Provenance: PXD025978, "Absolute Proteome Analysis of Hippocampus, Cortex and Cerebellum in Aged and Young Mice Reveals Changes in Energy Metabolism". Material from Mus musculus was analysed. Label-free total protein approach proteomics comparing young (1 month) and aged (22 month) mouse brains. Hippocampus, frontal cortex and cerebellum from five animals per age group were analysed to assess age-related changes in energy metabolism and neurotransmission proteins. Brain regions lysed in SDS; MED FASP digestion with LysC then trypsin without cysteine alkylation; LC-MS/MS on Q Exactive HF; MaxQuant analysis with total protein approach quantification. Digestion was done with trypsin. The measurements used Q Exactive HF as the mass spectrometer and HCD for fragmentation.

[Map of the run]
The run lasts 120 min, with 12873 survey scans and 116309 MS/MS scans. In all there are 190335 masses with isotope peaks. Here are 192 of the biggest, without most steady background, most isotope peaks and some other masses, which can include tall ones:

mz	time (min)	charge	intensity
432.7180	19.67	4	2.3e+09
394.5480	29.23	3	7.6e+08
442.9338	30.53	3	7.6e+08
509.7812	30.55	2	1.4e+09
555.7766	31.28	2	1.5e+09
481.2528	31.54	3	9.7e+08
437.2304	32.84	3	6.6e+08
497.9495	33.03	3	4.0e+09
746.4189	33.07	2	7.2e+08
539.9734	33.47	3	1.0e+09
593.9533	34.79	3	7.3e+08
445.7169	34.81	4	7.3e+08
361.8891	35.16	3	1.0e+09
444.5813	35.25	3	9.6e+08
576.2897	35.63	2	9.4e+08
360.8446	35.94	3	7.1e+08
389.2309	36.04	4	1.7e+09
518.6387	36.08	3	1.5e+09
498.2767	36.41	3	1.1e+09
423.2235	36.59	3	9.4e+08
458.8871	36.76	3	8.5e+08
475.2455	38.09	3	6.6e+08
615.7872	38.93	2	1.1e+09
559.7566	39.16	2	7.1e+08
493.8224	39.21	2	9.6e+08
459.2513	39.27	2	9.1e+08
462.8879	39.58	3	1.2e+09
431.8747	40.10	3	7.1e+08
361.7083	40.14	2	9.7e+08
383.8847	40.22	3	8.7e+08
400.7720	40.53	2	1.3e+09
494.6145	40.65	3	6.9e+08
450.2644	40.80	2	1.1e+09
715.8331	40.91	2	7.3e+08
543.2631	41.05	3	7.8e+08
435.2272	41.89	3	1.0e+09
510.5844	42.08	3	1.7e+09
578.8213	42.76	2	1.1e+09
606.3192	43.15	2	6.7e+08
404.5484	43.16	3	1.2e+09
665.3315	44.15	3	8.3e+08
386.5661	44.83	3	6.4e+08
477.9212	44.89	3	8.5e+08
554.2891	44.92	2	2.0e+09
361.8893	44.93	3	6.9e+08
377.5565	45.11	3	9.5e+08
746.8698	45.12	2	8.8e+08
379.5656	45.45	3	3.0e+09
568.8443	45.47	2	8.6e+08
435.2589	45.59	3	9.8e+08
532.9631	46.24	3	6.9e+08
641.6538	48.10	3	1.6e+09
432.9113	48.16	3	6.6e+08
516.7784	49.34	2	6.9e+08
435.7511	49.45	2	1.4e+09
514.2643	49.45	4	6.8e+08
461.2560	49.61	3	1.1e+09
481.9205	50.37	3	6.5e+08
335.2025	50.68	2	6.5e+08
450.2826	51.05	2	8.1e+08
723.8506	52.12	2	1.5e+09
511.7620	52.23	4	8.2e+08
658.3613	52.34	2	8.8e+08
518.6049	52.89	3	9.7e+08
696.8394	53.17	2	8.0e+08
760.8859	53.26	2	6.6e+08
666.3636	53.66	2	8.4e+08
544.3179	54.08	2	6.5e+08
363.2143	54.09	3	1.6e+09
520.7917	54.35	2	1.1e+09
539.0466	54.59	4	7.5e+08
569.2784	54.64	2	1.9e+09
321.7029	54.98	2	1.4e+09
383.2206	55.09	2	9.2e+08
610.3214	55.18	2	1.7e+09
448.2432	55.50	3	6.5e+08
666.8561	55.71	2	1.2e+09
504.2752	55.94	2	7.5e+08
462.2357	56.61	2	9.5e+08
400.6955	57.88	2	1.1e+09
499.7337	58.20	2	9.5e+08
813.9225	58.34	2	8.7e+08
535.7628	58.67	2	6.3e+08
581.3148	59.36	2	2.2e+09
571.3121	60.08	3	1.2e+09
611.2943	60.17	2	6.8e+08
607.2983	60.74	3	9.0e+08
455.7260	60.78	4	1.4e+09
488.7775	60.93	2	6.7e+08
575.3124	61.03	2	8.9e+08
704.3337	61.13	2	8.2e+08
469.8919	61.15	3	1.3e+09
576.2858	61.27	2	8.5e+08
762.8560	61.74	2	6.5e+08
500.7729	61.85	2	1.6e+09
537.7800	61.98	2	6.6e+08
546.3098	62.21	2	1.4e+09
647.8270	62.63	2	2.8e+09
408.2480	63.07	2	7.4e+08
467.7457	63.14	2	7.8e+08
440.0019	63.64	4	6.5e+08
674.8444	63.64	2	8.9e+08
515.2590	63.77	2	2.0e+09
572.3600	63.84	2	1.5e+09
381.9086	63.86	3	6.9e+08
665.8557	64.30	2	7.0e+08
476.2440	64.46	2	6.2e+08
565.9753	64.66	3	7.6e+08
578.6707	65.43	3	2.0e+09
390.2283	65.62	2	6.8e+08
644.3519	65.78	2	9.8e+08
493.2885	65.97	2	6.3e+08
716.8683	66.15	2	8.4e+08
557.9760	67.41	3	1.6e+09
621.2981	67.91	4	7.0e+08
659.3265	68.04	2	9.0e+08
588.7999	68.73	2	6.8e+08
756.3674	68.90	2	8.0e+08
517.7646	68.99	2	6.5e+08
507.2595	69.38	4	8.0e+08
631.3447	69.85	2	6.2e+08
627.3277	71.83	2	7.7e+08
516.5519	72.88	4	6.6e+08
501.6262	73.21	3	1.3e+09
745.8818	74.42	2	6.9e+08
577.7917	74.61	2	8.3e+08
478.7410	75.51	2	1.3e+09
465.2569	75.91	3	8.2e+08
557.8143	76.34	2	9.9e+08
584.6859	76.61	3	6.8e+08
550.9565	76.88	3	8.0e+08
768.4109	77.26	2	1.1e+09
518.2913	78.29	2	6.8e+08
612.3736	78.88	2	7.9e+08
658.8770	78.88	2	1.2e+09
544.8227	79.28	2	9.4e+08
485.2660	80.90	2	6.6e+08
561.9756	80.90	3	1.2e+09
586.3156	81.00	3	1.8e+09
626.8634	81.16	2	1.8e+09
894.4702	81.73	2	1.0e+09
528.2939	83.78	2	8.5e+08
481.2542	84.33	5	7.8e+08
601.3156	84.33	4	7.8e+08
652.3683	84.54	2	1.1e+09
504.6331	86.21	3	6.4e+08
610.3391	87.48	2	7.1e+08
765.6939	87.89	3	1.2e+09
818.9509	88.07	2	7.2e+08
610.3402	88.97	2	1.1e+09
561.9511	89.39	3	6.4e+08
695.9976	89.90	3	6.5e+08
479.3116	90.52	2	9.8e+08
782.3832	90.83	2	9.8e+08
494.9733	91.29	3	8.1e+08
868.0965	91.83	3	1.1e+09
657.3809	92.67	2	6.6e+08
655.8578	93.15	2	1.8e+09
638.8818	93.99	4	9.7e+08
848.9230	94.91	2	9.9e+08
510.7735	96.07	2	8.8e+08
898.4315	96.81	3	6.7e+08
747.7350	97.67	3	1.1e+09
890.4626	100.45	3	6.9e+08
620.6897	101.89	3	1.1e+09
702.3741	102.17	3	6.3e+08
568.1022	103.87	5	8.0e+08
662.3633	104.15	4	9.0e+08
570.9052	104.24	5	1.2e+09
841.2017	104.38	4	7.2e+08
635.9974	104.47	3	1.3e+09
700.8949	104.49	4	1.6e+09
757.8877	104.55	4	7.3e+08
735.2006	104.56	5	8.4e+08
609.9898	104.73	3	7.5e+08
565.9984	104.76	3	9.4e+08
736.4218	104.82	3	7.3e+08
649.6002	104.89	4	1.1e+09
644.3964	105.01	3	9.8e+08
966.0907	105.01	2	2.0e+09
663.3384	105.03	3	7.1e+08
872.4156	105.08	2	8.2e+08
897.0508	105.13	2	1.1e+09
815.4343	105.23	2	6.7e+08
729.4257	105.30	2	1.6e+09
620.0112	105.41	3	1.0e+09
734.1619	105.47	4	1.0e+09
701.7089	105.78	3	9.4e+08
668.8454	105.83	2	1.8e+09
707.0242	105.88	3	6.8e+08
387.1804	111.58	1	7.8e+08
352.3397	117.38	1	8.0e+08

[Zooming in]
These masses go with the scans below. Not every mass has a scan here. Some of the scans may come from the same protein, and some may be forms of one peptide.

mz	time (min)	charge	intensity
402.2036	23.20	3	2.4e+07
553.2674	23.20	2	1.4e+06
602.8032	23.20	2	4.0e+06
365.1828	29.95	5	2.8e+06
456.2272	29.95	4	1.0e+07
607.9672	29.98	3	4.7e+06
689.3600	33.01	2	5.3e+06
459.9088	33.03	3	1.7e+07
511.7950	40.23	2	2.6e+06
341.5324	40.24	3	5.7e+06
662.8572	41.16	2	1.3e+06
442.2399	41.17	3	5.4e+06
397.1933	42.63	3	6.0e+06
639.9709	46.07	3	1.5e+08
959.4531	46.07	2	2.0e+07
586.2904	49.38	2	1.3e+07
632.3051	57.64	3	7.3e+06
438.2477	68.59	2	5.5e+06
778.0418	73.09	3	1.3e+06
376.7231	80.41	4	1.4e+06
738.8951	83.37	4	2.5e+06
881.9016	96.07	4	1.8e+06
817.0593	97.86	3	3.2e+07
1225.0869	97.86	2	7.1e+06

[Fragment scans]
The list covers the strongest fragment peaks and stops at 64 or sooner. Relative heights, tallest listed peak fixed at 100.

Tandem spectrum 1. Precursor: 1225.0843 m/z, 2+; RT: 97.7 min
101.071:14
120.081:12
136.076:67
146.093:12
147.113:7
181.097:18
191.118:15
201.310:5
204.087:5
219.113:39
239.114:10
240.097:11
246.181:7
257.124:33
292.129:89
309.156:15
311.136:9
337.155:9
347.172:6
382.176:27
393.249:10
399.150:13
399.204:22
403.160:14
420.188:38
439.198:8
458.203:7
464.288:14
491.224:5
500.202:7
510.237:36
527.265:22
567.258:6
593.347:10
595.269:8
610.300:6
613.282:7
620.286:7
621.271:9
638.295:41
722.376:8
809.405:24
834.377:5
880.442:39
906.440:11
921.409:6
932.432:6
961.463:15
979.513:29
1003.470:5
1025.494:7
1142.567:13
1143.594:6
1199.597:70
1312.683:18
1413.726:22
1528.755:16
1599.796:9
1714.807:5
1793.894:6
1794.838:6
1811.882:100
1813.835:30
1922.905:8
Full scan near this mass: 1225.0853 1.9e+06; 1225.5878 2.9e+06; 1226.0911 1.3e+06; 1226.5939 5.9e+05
Possible peptides: {"AFYQQPDADTIGYVASEEAFVK": "99%"}
Source protein: Clathrin light chain B (Cltb, Q6IRU5)
Marked peaks: 1811.882 -> y17 | 292.129 -> int YQ | 1199.597 -> y11 | 136.076 -> Y immonium | 638.295 -> b5 | 880.442 -> y8 | 219.113 -> b2 | 420.188 -> int YQQ | 510.237 -> b4 | 257.124 -> int QQ | 979.513 -> y9 | 382.176 -> b3 | 809.405 -> y7 | 1413.726 -> y13 | 1312.683 -> y12 | 1528.755 -> y14 | 191.118 -> a2 | 961.463 -> y18-H2O²⁺ | 464.288 -> y4 | 101.071 -> Q immonium | 1142.567 -> y10 | 399.150 -> int PDAD | 120.081 -> F immonium | 906.440 -> y17²⁺ | 393.249 -> y3 | 621.271 -> b5-NH3 | 1599.796 -> y15 | 1922.905 -> y18-NH3 | 439.198 -> int FYQ | 722.376 -> y6 | 246.181 -> y2 | 147.113 -> y1 | 620.286 -> b5-H2O | 613.282 -> int PDADTI | 500.202 -> int PDADT | 1025.494 -> y19-H2O²⁺ | 610.300 -> a5 | 567.258 -> int FYQQ | 1794.838 -> y17-NH3 | 921.409 -> b8 | 1714.807 -> y16

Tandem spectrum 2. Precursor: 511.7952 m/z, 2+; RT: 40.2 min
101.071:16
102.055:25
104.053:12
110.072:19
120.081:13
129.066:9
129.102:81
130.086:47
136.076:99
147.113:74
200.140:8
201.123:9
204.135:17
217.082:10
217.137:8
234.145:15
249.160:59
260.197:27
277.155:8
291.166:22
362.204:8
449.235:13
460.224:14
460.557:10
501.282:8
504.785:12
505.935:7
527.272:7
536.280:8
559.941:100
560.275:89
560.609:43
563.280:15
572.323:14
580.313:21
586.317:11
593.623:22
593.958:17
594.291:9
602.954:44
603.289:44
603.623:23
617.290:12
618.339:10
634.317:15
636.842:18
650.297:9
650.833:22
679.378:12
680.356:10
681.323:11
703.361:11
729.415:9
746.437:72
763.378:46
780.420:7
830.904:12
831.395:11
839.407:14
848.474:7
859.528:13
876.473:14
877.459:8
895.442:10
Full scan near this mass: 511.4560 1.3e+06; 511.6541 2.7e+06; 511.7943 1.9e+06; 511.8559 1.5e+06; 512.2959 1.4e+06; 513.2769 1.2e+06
Possible peptides: {"YICNRIIK": "95%"}
Source protein: Glucosamine-6-phosphate deaminase 2 (Gnpda2, Q9CRC9)
Marked peaks: 136.076 -> Y immonium | 129.102 -> y1-H2O | 147.113 -> y1 | 746.437 -> y6 | 249.160 -> a2 | 130.086 -> y1-NH3 | 763.378 -> b6 | 260.197 -> y2 | 876.473 -> b7 | 859.528 -> y7 | 650.297 -> b5 | 729.415 -> y6-NH3 | 277.155 -> b2

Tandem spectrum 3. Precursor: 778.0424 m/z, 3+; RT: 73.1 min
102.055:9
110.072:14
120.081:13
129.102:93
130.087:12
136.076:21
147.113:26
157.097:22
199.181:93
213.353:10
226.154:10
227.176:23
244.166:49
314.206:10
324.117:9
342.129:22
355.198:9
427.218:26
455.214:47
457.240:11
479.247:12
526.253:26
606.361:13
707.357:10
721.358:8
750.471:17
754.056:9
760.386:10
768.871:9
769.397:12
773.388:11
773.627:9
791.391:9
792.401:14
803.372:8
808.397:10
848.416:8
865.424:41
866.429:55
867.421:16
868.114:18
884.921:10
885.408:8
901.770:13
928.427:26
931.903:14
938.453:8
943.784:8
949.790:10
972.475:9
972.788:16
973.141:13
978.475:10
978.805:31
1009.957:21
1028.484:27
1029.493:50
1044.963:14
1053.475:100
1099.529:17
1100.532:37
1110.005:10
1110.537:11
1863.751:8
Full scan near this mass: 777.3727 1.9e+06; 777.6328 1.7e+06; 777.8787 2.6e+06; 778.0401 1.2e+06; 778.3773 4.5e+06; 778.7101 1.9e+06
Possible peptides: {"LISYSYMERGGHFAAFEEPK": "99%"}
Source protein: Epoxide hydrolase 1 (Ephx1, Q9D379)
Marked peaks: 1053.475 -> y18²⁺ | 129.102 -> y1-H2O | 199.181 -> a2 | 244.166 -> y2 | 928.427 -> y16²⁺ | 147.113 -> y1 | 227.176 -> b2 | 136.076 -> Y immonium | 1009.957 -> y17²⁺ | 1044.963 -> b18²⁺ | 110.072 -> H immonium | 120.081 -> F immonium | 130.087 -> y1-NH3 | 773.388 -> y7-H2O | 884.921 -> y15²⁺ | 314.206 -> b3 | 226.154 -> y2-H2O | 1110.005 -> y19²⁺ | 791.391 -> y7 | 102.055 -> E immonium | 355.198 -> y3-H2O | 938.453 -> y8 | 803.372 -> y14²⁺

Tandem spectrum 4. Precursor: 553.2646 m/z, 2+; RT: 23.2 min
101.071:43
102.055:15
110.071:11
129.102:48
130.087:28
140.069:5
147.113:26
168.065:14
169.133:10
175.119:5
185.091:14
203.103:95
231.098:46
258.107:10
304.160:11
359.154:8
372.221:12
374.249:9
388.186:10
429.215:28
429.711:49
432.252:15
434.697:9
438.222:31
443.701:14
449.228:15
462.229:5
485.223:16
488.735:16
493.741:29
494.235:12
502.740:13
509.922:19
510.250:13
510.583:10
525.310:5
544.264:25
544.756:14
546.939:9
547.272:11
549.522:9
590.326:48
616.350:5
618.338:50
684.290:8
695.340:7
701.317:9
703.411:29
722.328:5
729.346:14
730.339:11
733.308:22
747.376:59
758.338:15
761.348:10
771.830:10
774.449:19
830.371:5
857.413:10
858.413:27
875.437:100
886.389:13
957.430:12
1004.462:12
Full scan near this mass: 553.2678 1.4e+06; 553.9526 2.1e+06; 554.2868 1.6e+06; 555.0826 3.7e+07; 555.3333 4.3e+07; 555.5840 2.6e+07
Possible peptides: {"TEQEWREK": "90%"}
Source protein: Clathrin light chain B (Cltb, Q6IRU5)
Marked peaks: 875.437 -> y6 | 203.103 -> a2 | 747.376 -> y5 | 618.338 -> y4 | 429.711 -> y6-NH3²⁺ | 129.102 -> y1-H2O | 231.098 -> b2 | 101.071 -> Q immonium | 438.222 -> y6²⁺ | 493.741 -> y7-H2O²⁺ | 429.215 -> y6-H2O²⁺ | 130.087 -> y1-NH3 | 858.413 -> y6-NH3 | 147.113 -> y1 | 544.264 -> parent-H2O²⁺ | 102.055 -> E immonium | 432.252 -> y3 | 544.756 -> parent-NH3²⁺ | 502.740 -> y7²⁺ | 1004.462 -> y7 | 494.235 -> y7-NH3²⁺ | 730.339 -> y5-NH3 | 857.413 -> y6-H2O | 258.107 -> int EQ | 359.154 -> b3 | 830.371 -> b6

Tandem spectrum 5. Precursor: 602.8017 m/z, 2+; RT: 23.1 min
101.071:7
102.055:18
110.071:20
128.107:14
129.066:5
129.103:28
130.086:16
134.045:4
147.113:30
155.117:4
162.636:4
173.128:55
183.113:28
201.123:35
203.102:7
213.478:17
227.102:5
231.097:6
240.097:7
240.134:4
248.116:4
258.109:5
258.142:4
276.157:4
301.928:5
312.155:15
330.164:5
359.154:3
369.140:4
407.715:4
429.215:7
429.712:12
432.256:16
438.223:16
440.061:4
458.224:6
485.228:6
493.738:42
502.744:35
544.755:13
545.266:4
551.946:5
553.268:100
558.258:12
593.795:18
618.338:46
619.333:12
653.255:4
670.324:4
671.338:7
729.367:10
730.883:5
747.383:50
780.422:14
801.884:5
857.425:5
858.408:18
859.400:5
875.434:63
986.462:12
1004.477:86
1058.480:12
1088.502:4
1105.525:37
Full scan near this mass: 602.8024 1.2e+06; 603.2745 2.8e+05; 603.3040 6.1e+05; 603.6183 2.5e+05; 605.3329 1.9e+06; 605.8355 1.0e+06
Compared with scan 4, the neutral mass is about 99.07 Da heavier. The two peak together, so the shorter may have broken off the longer in the ion source. Recurring here: that scan's y1, y3, y4, y5, y6, y6²⁺, y7 and y7²⁺. Shifted by that mass: scan 4's b2 to 330.164 (b3 here), b3 to 458.224 (b4 here).
Possible peptides: {"VTEQEWREK": "99%"}
Source protein: Clathrin light chain B (Cltb, Q6IRU5)
Marked peaks: 553.268 -> y8²⁺ | 1004.477 -> y7 | 875.434 -> y6 | 173.128 -> a2 | 747.383 -> y5 | 618.338 -> y4 | 493.738 -> y7-H2O²⁺ | 1105.525 -> y8 | 201.123 -> b2 | 502.744 -> y7²⁺ | 147.113 -> y1 | 183.113 -> b2-H2O | 129.103 -> y1-H2O | 858.408 -> y6-NH3 | 593.795 -> parent-H2O²⁺ | 102.055 -> E immonium | 432.256 -> y3 | 438.223 -> y6²⁺ | 130.086 -> y1-NH3 | 312.155 -> b3-H2O | 544.755 -> y8-NH3²⁺ | 429.712 -> y6-NH3²⁺ | 986.462 -> y7-H2O | 1058.480 -> b8 | 729.367 -> y5-H2O | 240.097 -> int EQ-H2O | 429.215 -> y6-H2O²⁺ | 203.102 -> int TE-CO | 101.071 -> Q immonium | 231.097 -> int TE | 458.224 -> b4 | 258.109 -> int EQ | 330.164 -> b3 | 857.425 -> y6-H2O | 276.157 -> y2 | 1088.502 -> y8-NH3 | 258.142 -> y2-H2O | 359.154 -> int TEQ

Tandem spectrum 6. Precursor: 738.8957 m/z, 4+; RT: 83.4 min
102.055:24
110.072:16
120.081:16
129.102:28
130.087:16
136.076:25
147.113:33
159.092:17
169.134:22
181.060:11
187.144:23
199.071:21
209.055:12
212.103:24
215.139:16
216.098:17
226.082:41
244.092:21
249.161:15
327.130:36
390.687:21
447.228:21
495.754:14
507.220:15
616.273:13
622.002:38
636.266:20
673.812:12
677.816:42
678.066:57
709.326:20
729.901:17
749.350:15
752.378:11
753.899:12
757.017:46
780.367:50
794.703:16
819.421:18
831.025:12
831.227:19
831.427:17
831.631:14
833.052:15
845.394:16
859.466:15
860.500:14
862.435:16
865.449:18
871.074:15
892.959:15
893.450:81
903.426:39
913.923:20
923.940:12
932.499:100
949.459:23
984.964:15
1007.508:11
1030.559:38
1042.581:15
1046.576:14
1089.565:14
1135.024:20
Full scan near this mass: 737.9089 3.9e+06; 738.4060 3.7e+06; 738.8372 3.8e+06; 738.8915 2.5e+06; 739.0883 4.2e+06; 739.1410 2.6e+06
Possible peptides: {"RPPDNEALPVPFLHAQRYVSGYGLQK": "90%"}
Source protein: GPI-anchor transamidase component PIGT (Pigt, Q8BXQ2)
Marked peaks: 932.499 -> y16²⁺ | 893.450 -> b8 | 780.367 -> b7 | 622.002 -> y16³⁺ | 1030.559 -> y18²⁺ | 327.130 -> int PDN | 147.113 -> y1 | 129.102 -> y1-H2O | 136.076 -> Y immonium | 102.055 -> E immonium | 447.228 -> b8²⁺ | 390.687 -> b7²⁺ | 709.326 -> b6 | 865.449 -> a8 | 819.421 -> b15-NH3²⁺ | 120.081 -> F immonium | 110.072 -> H immonium | 130.087 -> y1-NH3 | 495.754 -> b9²⁺ | 1089.565 -> b10 | 753.899 -> y13²⁺
Likely also present: ENPNDLGGWAAHGDRESPADLLEMNDK, 4+, precursor 738.59. Ions: 244.092 -> b2 | 507.220 -> y4 | 636.266 -> y5 | 749.350 -> y6 | 862.435 -> y7

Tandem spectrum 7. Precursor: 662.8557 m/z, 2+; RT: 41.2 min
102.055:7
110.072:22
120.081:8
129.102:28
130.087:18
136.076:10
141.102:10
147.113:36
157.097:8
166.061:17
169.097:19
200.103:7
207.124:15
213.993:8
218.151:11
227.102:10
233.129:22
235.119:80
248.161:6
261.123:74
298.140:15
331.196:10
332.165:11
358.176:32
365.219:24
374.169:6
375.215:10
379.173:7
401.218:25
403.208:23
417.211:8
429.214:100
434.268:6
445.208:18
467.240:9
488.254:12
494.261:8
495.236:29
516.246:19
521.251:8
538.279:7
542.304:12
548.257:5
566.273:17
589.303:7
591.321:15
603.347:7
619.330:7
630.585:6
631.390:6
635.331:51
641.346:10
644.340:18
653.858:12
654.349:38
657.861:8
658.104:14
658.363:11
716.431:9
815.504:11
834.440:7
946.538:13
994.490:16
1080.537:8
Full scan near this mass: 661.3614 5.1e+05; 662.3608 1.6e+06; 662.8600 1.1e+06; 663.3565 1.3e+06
Possible peptides: {"SPGHMVILNQTK": "99%"}
Source protein: SAFB-like transcription modulator (Sltm, Q8CH25)
Marked peaks: 654.349 -> parent-NH3²⁺ | 147.113 -> y1 | 129.102 -> y1-H2O | 110.072 -> H immonium | 130.087 -> y1-NH3 | 946.538 -> y8 | 542.304 -> y9²⁺ | 653.858 -> parent-H2O²⁺ | 815.504 -> y7 | 716.431 -> y6 | 157.097 -> a2 | 603.347 -> y5 | 379.173 -> b4 | 248.161 -> y2

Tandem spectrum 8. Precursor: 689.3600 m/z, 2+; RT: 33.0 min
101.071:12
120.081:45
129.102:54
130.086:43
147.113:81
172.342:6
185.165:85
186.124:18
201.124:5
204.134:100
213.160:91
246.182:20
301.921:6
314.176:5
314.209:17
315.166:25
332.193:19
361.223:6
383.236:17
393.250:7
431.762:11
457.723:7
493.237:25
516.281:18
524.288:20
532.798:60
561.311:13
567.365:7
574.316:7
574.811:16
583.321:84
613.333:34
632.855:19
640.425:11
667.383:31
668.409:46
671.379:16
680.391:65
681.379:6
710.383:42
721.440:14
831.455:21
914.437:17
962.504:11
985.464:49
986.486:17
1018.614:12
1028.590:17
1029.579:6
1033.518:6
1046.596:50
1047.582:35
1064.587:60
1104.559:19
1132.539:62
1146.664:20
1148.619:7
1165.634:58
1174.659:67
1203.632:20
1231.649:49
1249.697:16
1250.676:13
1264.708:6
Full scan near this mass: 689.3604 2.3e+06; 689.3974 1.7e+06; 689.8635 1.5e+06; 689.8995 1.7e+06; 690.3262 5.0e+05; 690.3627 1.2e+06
Possible peptides: {"INNRASEEAFVK": "90%"}
Source protein: a variant or close relative of Clathrin light chain B (Cltb, Q6IRU5)
Marked peaks: 147.113 -> y1 | 1132.539 -> b10 | 129.102 -> y1-H2O | 985.464 -> b9 | 120.081 -> F immonium | 130.086 -> y1-NH3 | 493.237 -> b9²⁺ | 246.182 -> y2 | 914.437 -> b8 | 457.723 -> b8²⁺ | 393.250 -> y3

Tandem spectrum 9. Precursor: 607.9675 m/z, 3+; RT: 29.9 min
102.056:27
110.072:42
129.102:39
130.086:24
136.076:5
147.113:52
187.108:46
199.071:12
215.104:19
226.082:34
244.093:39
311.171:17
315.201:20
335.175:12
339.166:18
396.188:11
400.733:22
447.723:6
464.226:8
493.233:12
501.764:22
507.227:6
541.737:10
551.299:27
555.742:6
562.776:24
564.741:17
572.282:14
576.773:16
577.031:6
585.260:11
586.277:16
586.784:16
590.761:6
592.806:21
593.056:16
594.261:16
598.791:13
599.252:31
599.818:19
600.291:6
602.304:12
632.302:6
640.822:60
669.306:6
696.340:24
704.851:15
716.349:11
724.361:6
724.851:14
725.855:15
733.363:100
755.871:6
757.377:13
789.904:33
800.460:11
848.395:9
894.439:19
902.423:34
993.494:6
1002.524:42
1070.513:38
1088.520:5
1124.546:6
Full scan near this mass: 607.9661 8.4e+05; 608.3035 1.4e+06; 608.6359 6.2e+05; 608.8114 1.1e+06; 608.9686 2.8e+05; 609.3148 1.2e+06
Possible peptides: {"ENLGQGVMVHRHEGMK": "99%"}
Source protein: Epoxide hydrolase 1 (Ephx1, Q9D379)
Marked peaks: 733.363 -> y13²⁺ | 640.822 -> y11²⁺ | 147.113 -> y1 | 110.072 -> H immonium | 129.102 -> y1-H2O | 244.093 -> b2 | 226.082 -> b2-H2O | 789.904 -> y14²⁺ | 102.056 -> a1 | 696.340 -> y12-NH3²⁺ | 130.086 -> y1-NH3 | 562.776 -> y9²⁺ | 894.439 -> y7 | 339.166 -> b3-H2O | 704.851 -> y12²⁺ | 724.851 -> y13-NH3²⁺ | 757.377 -> y6 | 335.175 -> y3 | 602.304 -> b11-H2O²⁺ | 396.188 -> b4-H2O | 632.302 -> y11-NH3²⁺ | 447.723 -> y7²⁺ | 1124.546 -> y9 | 724.361 -> y13-H2O²⁺
Likely also present: DVSDERLSPAK, 2+, precursor 608.81. Ions: 215.104 -> b2 | 315.201 -> y3 | 800.460 -> y7 | 902.423 -> b8 | 1002.524 -> y9 | 1070.513 -> b10

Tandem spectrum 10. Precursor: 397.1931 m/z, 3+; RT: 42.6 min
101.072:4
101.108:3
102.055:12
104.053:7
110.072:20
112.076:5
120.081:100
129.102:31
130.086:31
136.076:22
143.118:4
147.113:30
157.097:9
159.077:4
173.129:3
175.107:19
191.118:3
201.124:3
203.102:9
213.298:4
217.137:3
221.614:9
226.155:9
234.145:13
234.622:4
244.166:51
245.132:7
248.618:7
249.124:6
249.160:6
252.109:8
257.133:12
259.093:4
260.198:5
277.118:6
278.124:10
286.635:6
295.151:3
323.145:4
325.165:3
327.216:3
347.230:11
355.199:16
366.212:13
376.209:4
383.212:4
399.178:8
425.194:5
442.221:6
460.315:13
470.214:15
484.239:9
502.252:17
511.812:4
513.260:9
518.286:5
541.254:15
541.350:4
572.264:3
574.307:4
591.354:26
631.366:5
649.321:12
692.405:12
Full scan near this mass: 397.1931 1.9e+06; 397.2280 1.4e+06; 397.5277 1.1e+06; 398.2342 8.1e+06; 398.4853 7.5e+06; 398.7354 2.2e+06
Possible peptides: {"GGHFAAFEEPK": "99%"}
Source protein: Epoxide hydrolase 1 (Ephx1, Q9D379)
Marked peaks: 120.081 -> F immonium | 244.166 -> y2 | 129.102 -> y1-H2O | 130.086 -> y1-NH3 | 147.113 -> y1 | 110.072 -> H immonium | 502.252 -> y4 | 355.199 -> y3-H2O | 470.214 -> b5 | 541.254 -> b6 | 649.321 -> y5 | 102.055 -> E immonium | 484.239 -> y4-H2O | 226.155 -> y2-H2O | 513.260 -> a6 | 252.109 -> b3 | 399.178 -> b4 | 249.124 -> int FE-CO | 442.221 -> a5 | 277.118 -> int FE | 259.093 -> int EE | 101.108 -> K immonium | 325.165 -> y5²⁺

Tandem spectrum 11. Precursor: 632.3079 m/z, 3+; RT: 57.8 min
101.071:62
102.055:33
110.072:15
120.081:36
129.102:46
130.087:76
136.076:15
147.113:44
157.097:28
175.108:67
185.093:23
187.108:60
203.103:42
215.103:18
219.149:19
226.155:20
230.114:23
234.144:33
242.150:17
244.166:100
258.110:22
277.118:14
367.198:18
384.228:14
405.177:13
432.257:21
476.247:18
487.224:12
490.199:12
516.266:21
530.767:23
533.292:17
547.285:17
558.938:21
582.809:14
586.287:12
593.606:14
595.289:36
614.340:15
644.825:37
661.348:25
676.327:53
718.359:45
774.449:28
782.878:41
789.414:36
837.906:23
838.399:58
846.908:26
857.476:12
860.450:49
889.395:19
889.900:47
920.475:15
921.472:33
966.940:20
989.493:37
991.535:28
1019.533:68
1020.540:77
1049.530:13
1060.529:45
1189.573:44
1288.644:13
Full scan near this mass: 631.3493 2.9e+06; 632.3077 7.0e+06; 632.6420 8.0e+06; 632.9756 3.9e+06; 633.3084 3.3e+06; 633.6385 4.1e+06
Possible peptides: {"TTQEFVEAEAIEDREK": "99%"}
Source protein: SAFB-like transcription modulator (Sltm, Q8CH25)
Marked peaks: 130.087 -> y1-NH3 | 175.108 -> a2 | 101.071 -> Q immonium | 838.399 -> y14-NH3²⁺ | 676.327 -> y5 | 860.450 -> y7 | 129.102 -> y1-H2O | 718.359 -> y12²⁺ | 1060.529 -> y9 | 1189.573 -> y10 | 147.113 -> y1 | 203.103 -> b2 | 782.878 -> y13²⁺ | 989.493 -> y8 | 644.825 -> y11²⁺ | 789.414 -> y6 | 595.289 -> y10²⁺ | 120.081 -> F immonium | 102.055 -> E immonium | 846.908 -> y14²⁺ | 185.093 -> b2-H2O | 230.114 -> int TQ | 530.767 -> y9²⁺ | 837.906 -> y14-H2O²⁺ | 258.110 -> int QE | 432.257 -> y3 | 889.395 -> b8-NH3 | 547.285 -> y4 | 277.118 -> int EF | 405.177 -> int QEF | 1288.644 -> y11 | 586.287 -> y10-H2O²⁺

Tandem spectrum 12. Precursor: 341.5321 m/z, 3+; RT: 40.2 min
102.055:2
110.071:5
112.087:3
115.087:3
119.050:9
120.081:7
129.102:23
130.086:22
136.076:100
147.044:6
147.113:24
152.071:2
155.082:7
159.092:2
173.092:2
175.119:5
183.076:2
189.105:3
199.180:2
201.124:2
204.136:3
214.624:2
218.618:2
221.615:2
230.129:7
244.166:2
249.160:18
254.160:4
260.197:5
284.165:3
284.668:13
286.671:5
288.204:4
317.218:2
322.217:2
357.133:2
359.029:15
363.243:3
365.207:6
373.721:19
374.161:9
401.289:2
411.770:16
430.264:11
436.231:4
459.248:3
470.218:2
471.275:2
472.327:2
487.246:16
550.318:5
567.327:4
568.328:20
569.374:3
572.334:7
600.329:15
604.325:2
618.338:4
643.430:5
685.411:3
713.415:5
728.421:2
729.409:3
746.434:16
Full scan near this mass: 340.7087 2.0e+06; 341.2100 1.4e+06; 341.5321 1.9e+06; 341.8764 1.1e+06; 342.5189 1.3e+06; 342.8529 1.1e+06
Same neutral mass as scan 2, in a different charge state and at about the same time. Recurring here: scan 2's y1, y2 and y6.
Possible peptides: {"YICNRIIK": "99%"}
Source protein: Glucosamine-6-phosphate deaminase 2 (Gnpda2, Q9CRC9)
Marked peaks: 136.076 -> Y immonium | 147.113 -> y1 | 129.102 -> y1-H2O | 130.086 -> y1-NH3 | 373.721 -> y6²⁺ | 249.160 -> a2 | 487.246 -> int ICNR | 746.434 -> y6 | 430.264 -> y7²⁺ | 374.161 -> int CNR | 365.207 -> y6-NH3²⁺ | 643.430 -> y5 | 260.197 -> y2 | 729.409 -> y6-NH3 | 112.087 -> R-NH3 immonium | 322.217 -> y5²⁺

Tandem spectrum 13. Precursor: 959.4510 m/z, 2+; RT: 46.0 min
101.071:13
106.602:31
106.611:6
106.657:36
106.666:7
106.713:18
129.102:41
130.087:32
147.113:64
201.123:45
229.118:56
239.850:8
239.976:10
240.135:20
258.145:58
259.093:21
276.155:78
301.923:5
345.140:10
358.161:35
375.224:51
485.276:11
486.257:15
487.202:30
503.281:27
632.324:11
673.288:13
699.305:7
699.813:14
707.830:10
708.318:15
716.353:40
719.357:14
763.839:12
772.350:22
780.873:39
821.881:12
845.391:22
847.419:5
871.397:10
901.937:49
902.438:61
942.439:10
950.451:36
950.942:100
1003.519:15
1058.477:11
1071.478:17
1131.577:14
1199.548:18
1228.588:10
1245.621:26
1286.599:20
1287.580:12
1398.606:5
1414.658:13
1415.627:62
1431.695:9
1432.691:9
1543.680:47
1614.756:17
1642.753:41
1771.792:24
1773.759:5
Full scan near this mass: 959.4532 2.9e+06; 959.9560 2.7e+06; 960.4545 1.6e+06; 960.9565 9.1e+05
Possible peptides: {"DLEEWNQRQSEQVEK": "99%"}
Source protein: Clathrin light chain B (Cltb, Q6IRU5)
Marked peaks: 950.942 -> parent-NH3²⁺ | 276.155 -> y2 | 147.113 -> y1 | 1415.627 -> b11 | 902.438 -> y14²⁺ 13C | 258.145 -> y2-H2O | 229.118 -> b2 | 375.224 -> y3 | 901.937 -> y14²⁺ | 1543.680 -> b12 | 201.123 -> a2 | 129.102 -> y1-H2O | 1642.753 -> b13 | 716.353 -> y11²⁺ | 780.873 -> y12²⁺ | 950.451 -> parent-H2O²⁺ | 358.161 -> b3 | 130.087 -> y1-NH3 | 487.202 -> b4 | 503.281 -> y4 | 1245.621 -> y10 | 1771.792 -> b14 | 772.350 -> b12²⁺ | 845.391 -> y13²⁺ | 259.093 -> int EE | 1199.548 -> b9 | 1071.478 -> b8 | 1614.756 -> a13 | 1003.519 -> y8 | 486.257 -> y4-NH3 | 708.318 -> b11²⁺ | 719.357 -> y6 | 1131.577 -> y9 | 673.288 -> b5 | 1414.658 -> y11-NH3 | 101.071 -> Q immonium | 821.881 -> b13²⁺ | 763.839 -> b12-NH3²⁺ | 485.276 -> y4-H2O | 632.324 -> y5 | 707.830 -> y11-NH3²⁺ | 345.140 -> int QSE | 1228.588 -> y10-NH3 | 1432.691 -> y11 13C | 1431.695 -> y11 | 699.305 -> b11-H2O²⁺ | 1398.606 -> b11-NH3 | 847.419 -> y7

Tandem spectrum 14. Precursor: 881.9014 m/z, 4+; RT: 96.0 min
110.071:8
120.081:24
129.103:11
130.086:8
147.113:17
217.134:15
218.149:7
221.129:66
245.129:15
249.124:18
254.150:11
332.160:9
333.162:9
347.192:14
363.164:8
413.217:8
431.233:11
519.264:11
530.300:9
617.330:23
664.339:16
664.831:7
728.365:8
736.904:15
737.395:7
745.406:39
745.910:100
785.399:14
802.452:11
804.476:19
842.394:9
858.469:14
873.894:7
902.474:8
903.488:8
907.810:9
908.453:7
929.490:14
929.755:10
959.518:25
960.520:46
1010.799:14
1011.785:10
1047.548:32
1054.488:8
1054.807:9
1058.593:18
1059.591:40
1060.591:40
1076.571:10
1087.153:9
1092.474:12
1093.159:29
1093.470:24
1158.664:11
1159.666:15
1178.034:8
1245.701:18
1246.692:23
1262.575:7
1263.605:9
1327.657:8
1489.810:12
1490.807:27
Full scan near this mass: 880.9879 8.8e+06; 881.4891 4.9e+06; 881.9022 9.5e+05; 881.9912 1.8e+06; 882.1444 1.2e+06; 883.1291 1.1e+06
Possible peptides: {"TFNMDEYVGLPRNHPESYHSYMWNNFFK with an M+1 precursor": "50%"}
Source protein: Glucosamine-6-phosphate deaminase 2 (Gnpda2, Q9CRC9), if the peptide is right
Marked peaks: 221.129 -> y3²⁺ | 120.081 -> F immonium | 249.124 -> b2 | 147.113 -> y1 | 1010.799 -> y24³⁺ | 1092.474 -> y26³⁺ | 129.103 -> y1-H2O | 1054.488 -> y25³⁺ | 363.164 -> b3 | 130.086 -> y1-NH3 | 110.071 -> H immonium | 1262.575 -> y20²⁺

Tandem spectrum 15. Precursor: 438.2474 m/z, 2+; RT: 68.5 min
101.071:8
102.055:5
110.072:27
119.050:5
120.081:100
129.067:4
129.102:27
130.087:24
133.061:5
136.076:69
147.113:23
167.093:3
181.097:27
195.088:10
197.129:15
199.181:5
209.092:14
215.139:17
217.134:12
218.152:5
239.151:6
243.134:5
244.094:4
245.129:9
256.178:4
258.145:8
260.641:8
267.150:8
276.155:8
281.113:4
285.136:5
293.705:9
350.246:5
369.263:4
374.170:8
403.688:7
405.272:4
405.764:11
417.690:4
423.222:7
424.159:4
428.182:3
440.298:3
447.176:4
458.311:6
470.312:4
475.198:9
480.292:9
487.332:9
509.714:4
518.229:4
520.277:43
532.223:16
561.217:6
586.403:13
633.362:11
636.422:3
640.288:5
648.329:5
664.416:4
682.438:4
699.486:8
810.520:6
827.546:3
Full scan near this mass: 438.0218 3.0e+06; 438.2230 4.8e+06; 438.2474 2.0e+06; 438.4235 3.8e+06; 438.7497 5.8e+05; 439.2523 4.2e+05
Possible peptides: {"EILPFEK": "85%"}
Source protein: SAFB-like transcription modulator (Sltm, Q8CH25)
Marked peaks: 120.081 -> F immonium | 520.277 -> y4 | 129.102 -> y1-H2O | 130.087 -> y1-NH3 | 147.113 -> y1 | 215.139 -> a2 | 633.362 -> y5 | 258.145 -> y2-H2O | 260.641 -> y4²⁺ | 276.155 -> y2 | 423.222 -> y3 | 102.055 -> a1 | 243.134 -> b2
Likely also present: EPFFHGHDNYDQLVRIAK, 5+, precursor 438.02. Ions: 218.152 -> y2 | 374.170 -> b3 | 487.332 -> y4 | 586.403 -> y5 | 699.486 -> y6 | 827.546 -> y7

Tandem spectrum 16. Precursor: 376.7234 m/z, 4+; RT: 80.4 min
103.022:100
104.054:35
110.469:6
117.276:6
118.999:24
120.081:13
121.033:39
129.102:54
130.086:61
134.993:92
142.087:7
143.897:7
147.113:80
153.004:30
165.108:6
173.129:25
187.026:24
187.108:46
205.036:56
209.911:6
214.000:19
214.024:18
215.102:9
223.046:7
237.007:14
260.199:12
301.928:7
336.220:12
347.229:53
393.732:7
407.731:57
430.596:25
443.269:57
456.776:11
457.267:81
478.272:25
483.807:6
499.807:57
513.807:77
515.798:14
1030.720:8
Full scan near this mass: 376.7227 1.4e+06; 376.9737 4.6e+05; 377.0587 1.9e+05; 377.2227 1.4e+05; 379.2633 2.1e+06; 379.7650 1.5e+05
Possible peptides: {"DVSRLRSVLMSLK": "99%"}
Source protein: Clathrin light chain B (Cltb, Q6IRU5)
Marked peaks: 457.267 -> b8²⁺ | 147.113 -> y1 | 513.807 -> b9²⁺ | 130.086 -> y1-NH3 | 407.731 -> b7²⁺ | 129.102 -> y1-H2O | 347.229 -> y3 | 187.108 -> a2 | 104.054 -> M immonium | 478.272 -> y4 | 430.596 -> y11³⁺ | 260.199 -> y2 | 215.102 -> b2

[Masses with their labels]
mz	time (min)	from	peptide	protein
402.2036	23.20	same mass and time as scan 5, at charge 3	VTEQEWREK	Cltb
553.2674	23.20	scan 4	TEQEWREK	Cltb
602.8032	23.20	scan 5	VTEQEWREK	Cltb
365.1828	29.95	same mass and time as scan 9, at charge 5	ENLGQGVMVHRHEGMK	Ephx1
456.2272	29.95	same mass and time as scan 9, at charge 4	ENLGQGVMVHRHEGMK	Ephx1
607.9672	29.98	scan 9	ENLGQGVMVHRHEGMK	Ephx1
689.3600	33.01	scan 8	INNRASEEAFVK	a variant or close relative of Cltb
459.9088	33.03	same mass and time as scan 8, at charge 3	INNRASEEAFVK	a variant or close relative of Cltb
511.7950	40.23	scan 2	YICNRIIK	Gnpda2
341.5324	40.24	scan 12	YICNRIIK	Gnpda2
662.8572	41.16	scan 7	SPGHMVILNQTK	Sltm
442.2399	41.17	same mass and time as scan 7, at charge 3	SPGHMVILNQTK	Sltm
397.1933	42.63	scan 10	GGHFAAFEEPK	Ephx1
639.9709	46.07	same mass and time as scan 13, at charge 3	DLEEWNQRQSEQVEK	Cltb
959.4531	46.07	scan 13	DLEEWNQRQSEQVEK	Cltb
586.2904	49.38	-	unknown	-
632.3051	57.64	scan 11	TTQEFVEAEAIEDREK	Sltm
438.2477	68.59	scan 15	EILPFEK	Sltm
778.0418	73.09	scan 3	LISYSYMERGGHFAAFEEPK	Ephx1
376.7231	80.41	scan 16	DVSRLRSVLMSLK	Cltb
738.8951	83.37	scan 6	RPPDNEALPVPFLHAQRYVSGYGLQK	Pigt
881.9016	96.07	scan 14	TFNMDEYVGLPRNHPESYHSYMWNNFFK with an M+1 precursor (uncertain)	Gnpda2, if the peptide is right
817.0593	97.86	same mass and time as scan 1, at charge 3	AFYQQPDADTIGYVASEEAFVK	Cltb
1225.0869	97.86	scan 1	AFYQQPDADTIGYVASEEAFVK	Cltb

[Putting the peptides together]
- Scans 1, 4, 5, 8, 13 and 16: 6 peptides of Clathrin light chain B (Cltb, Q6IRU5) or of its close relatives.
- Scans 3, 9 and 10: 3 peptides of Epoxide hydrolase 1 (Ephx1, Q9D379). These scans cover residues 376-391 and 420-439 of its 455 residues.
- Scans 7, 11 and 15: 3 peptides of SAFB-like transcription modulator (Sltm, Q8CH25). These scans cover residues 150-165, 552-563 and 602-608 of its 1031 residues.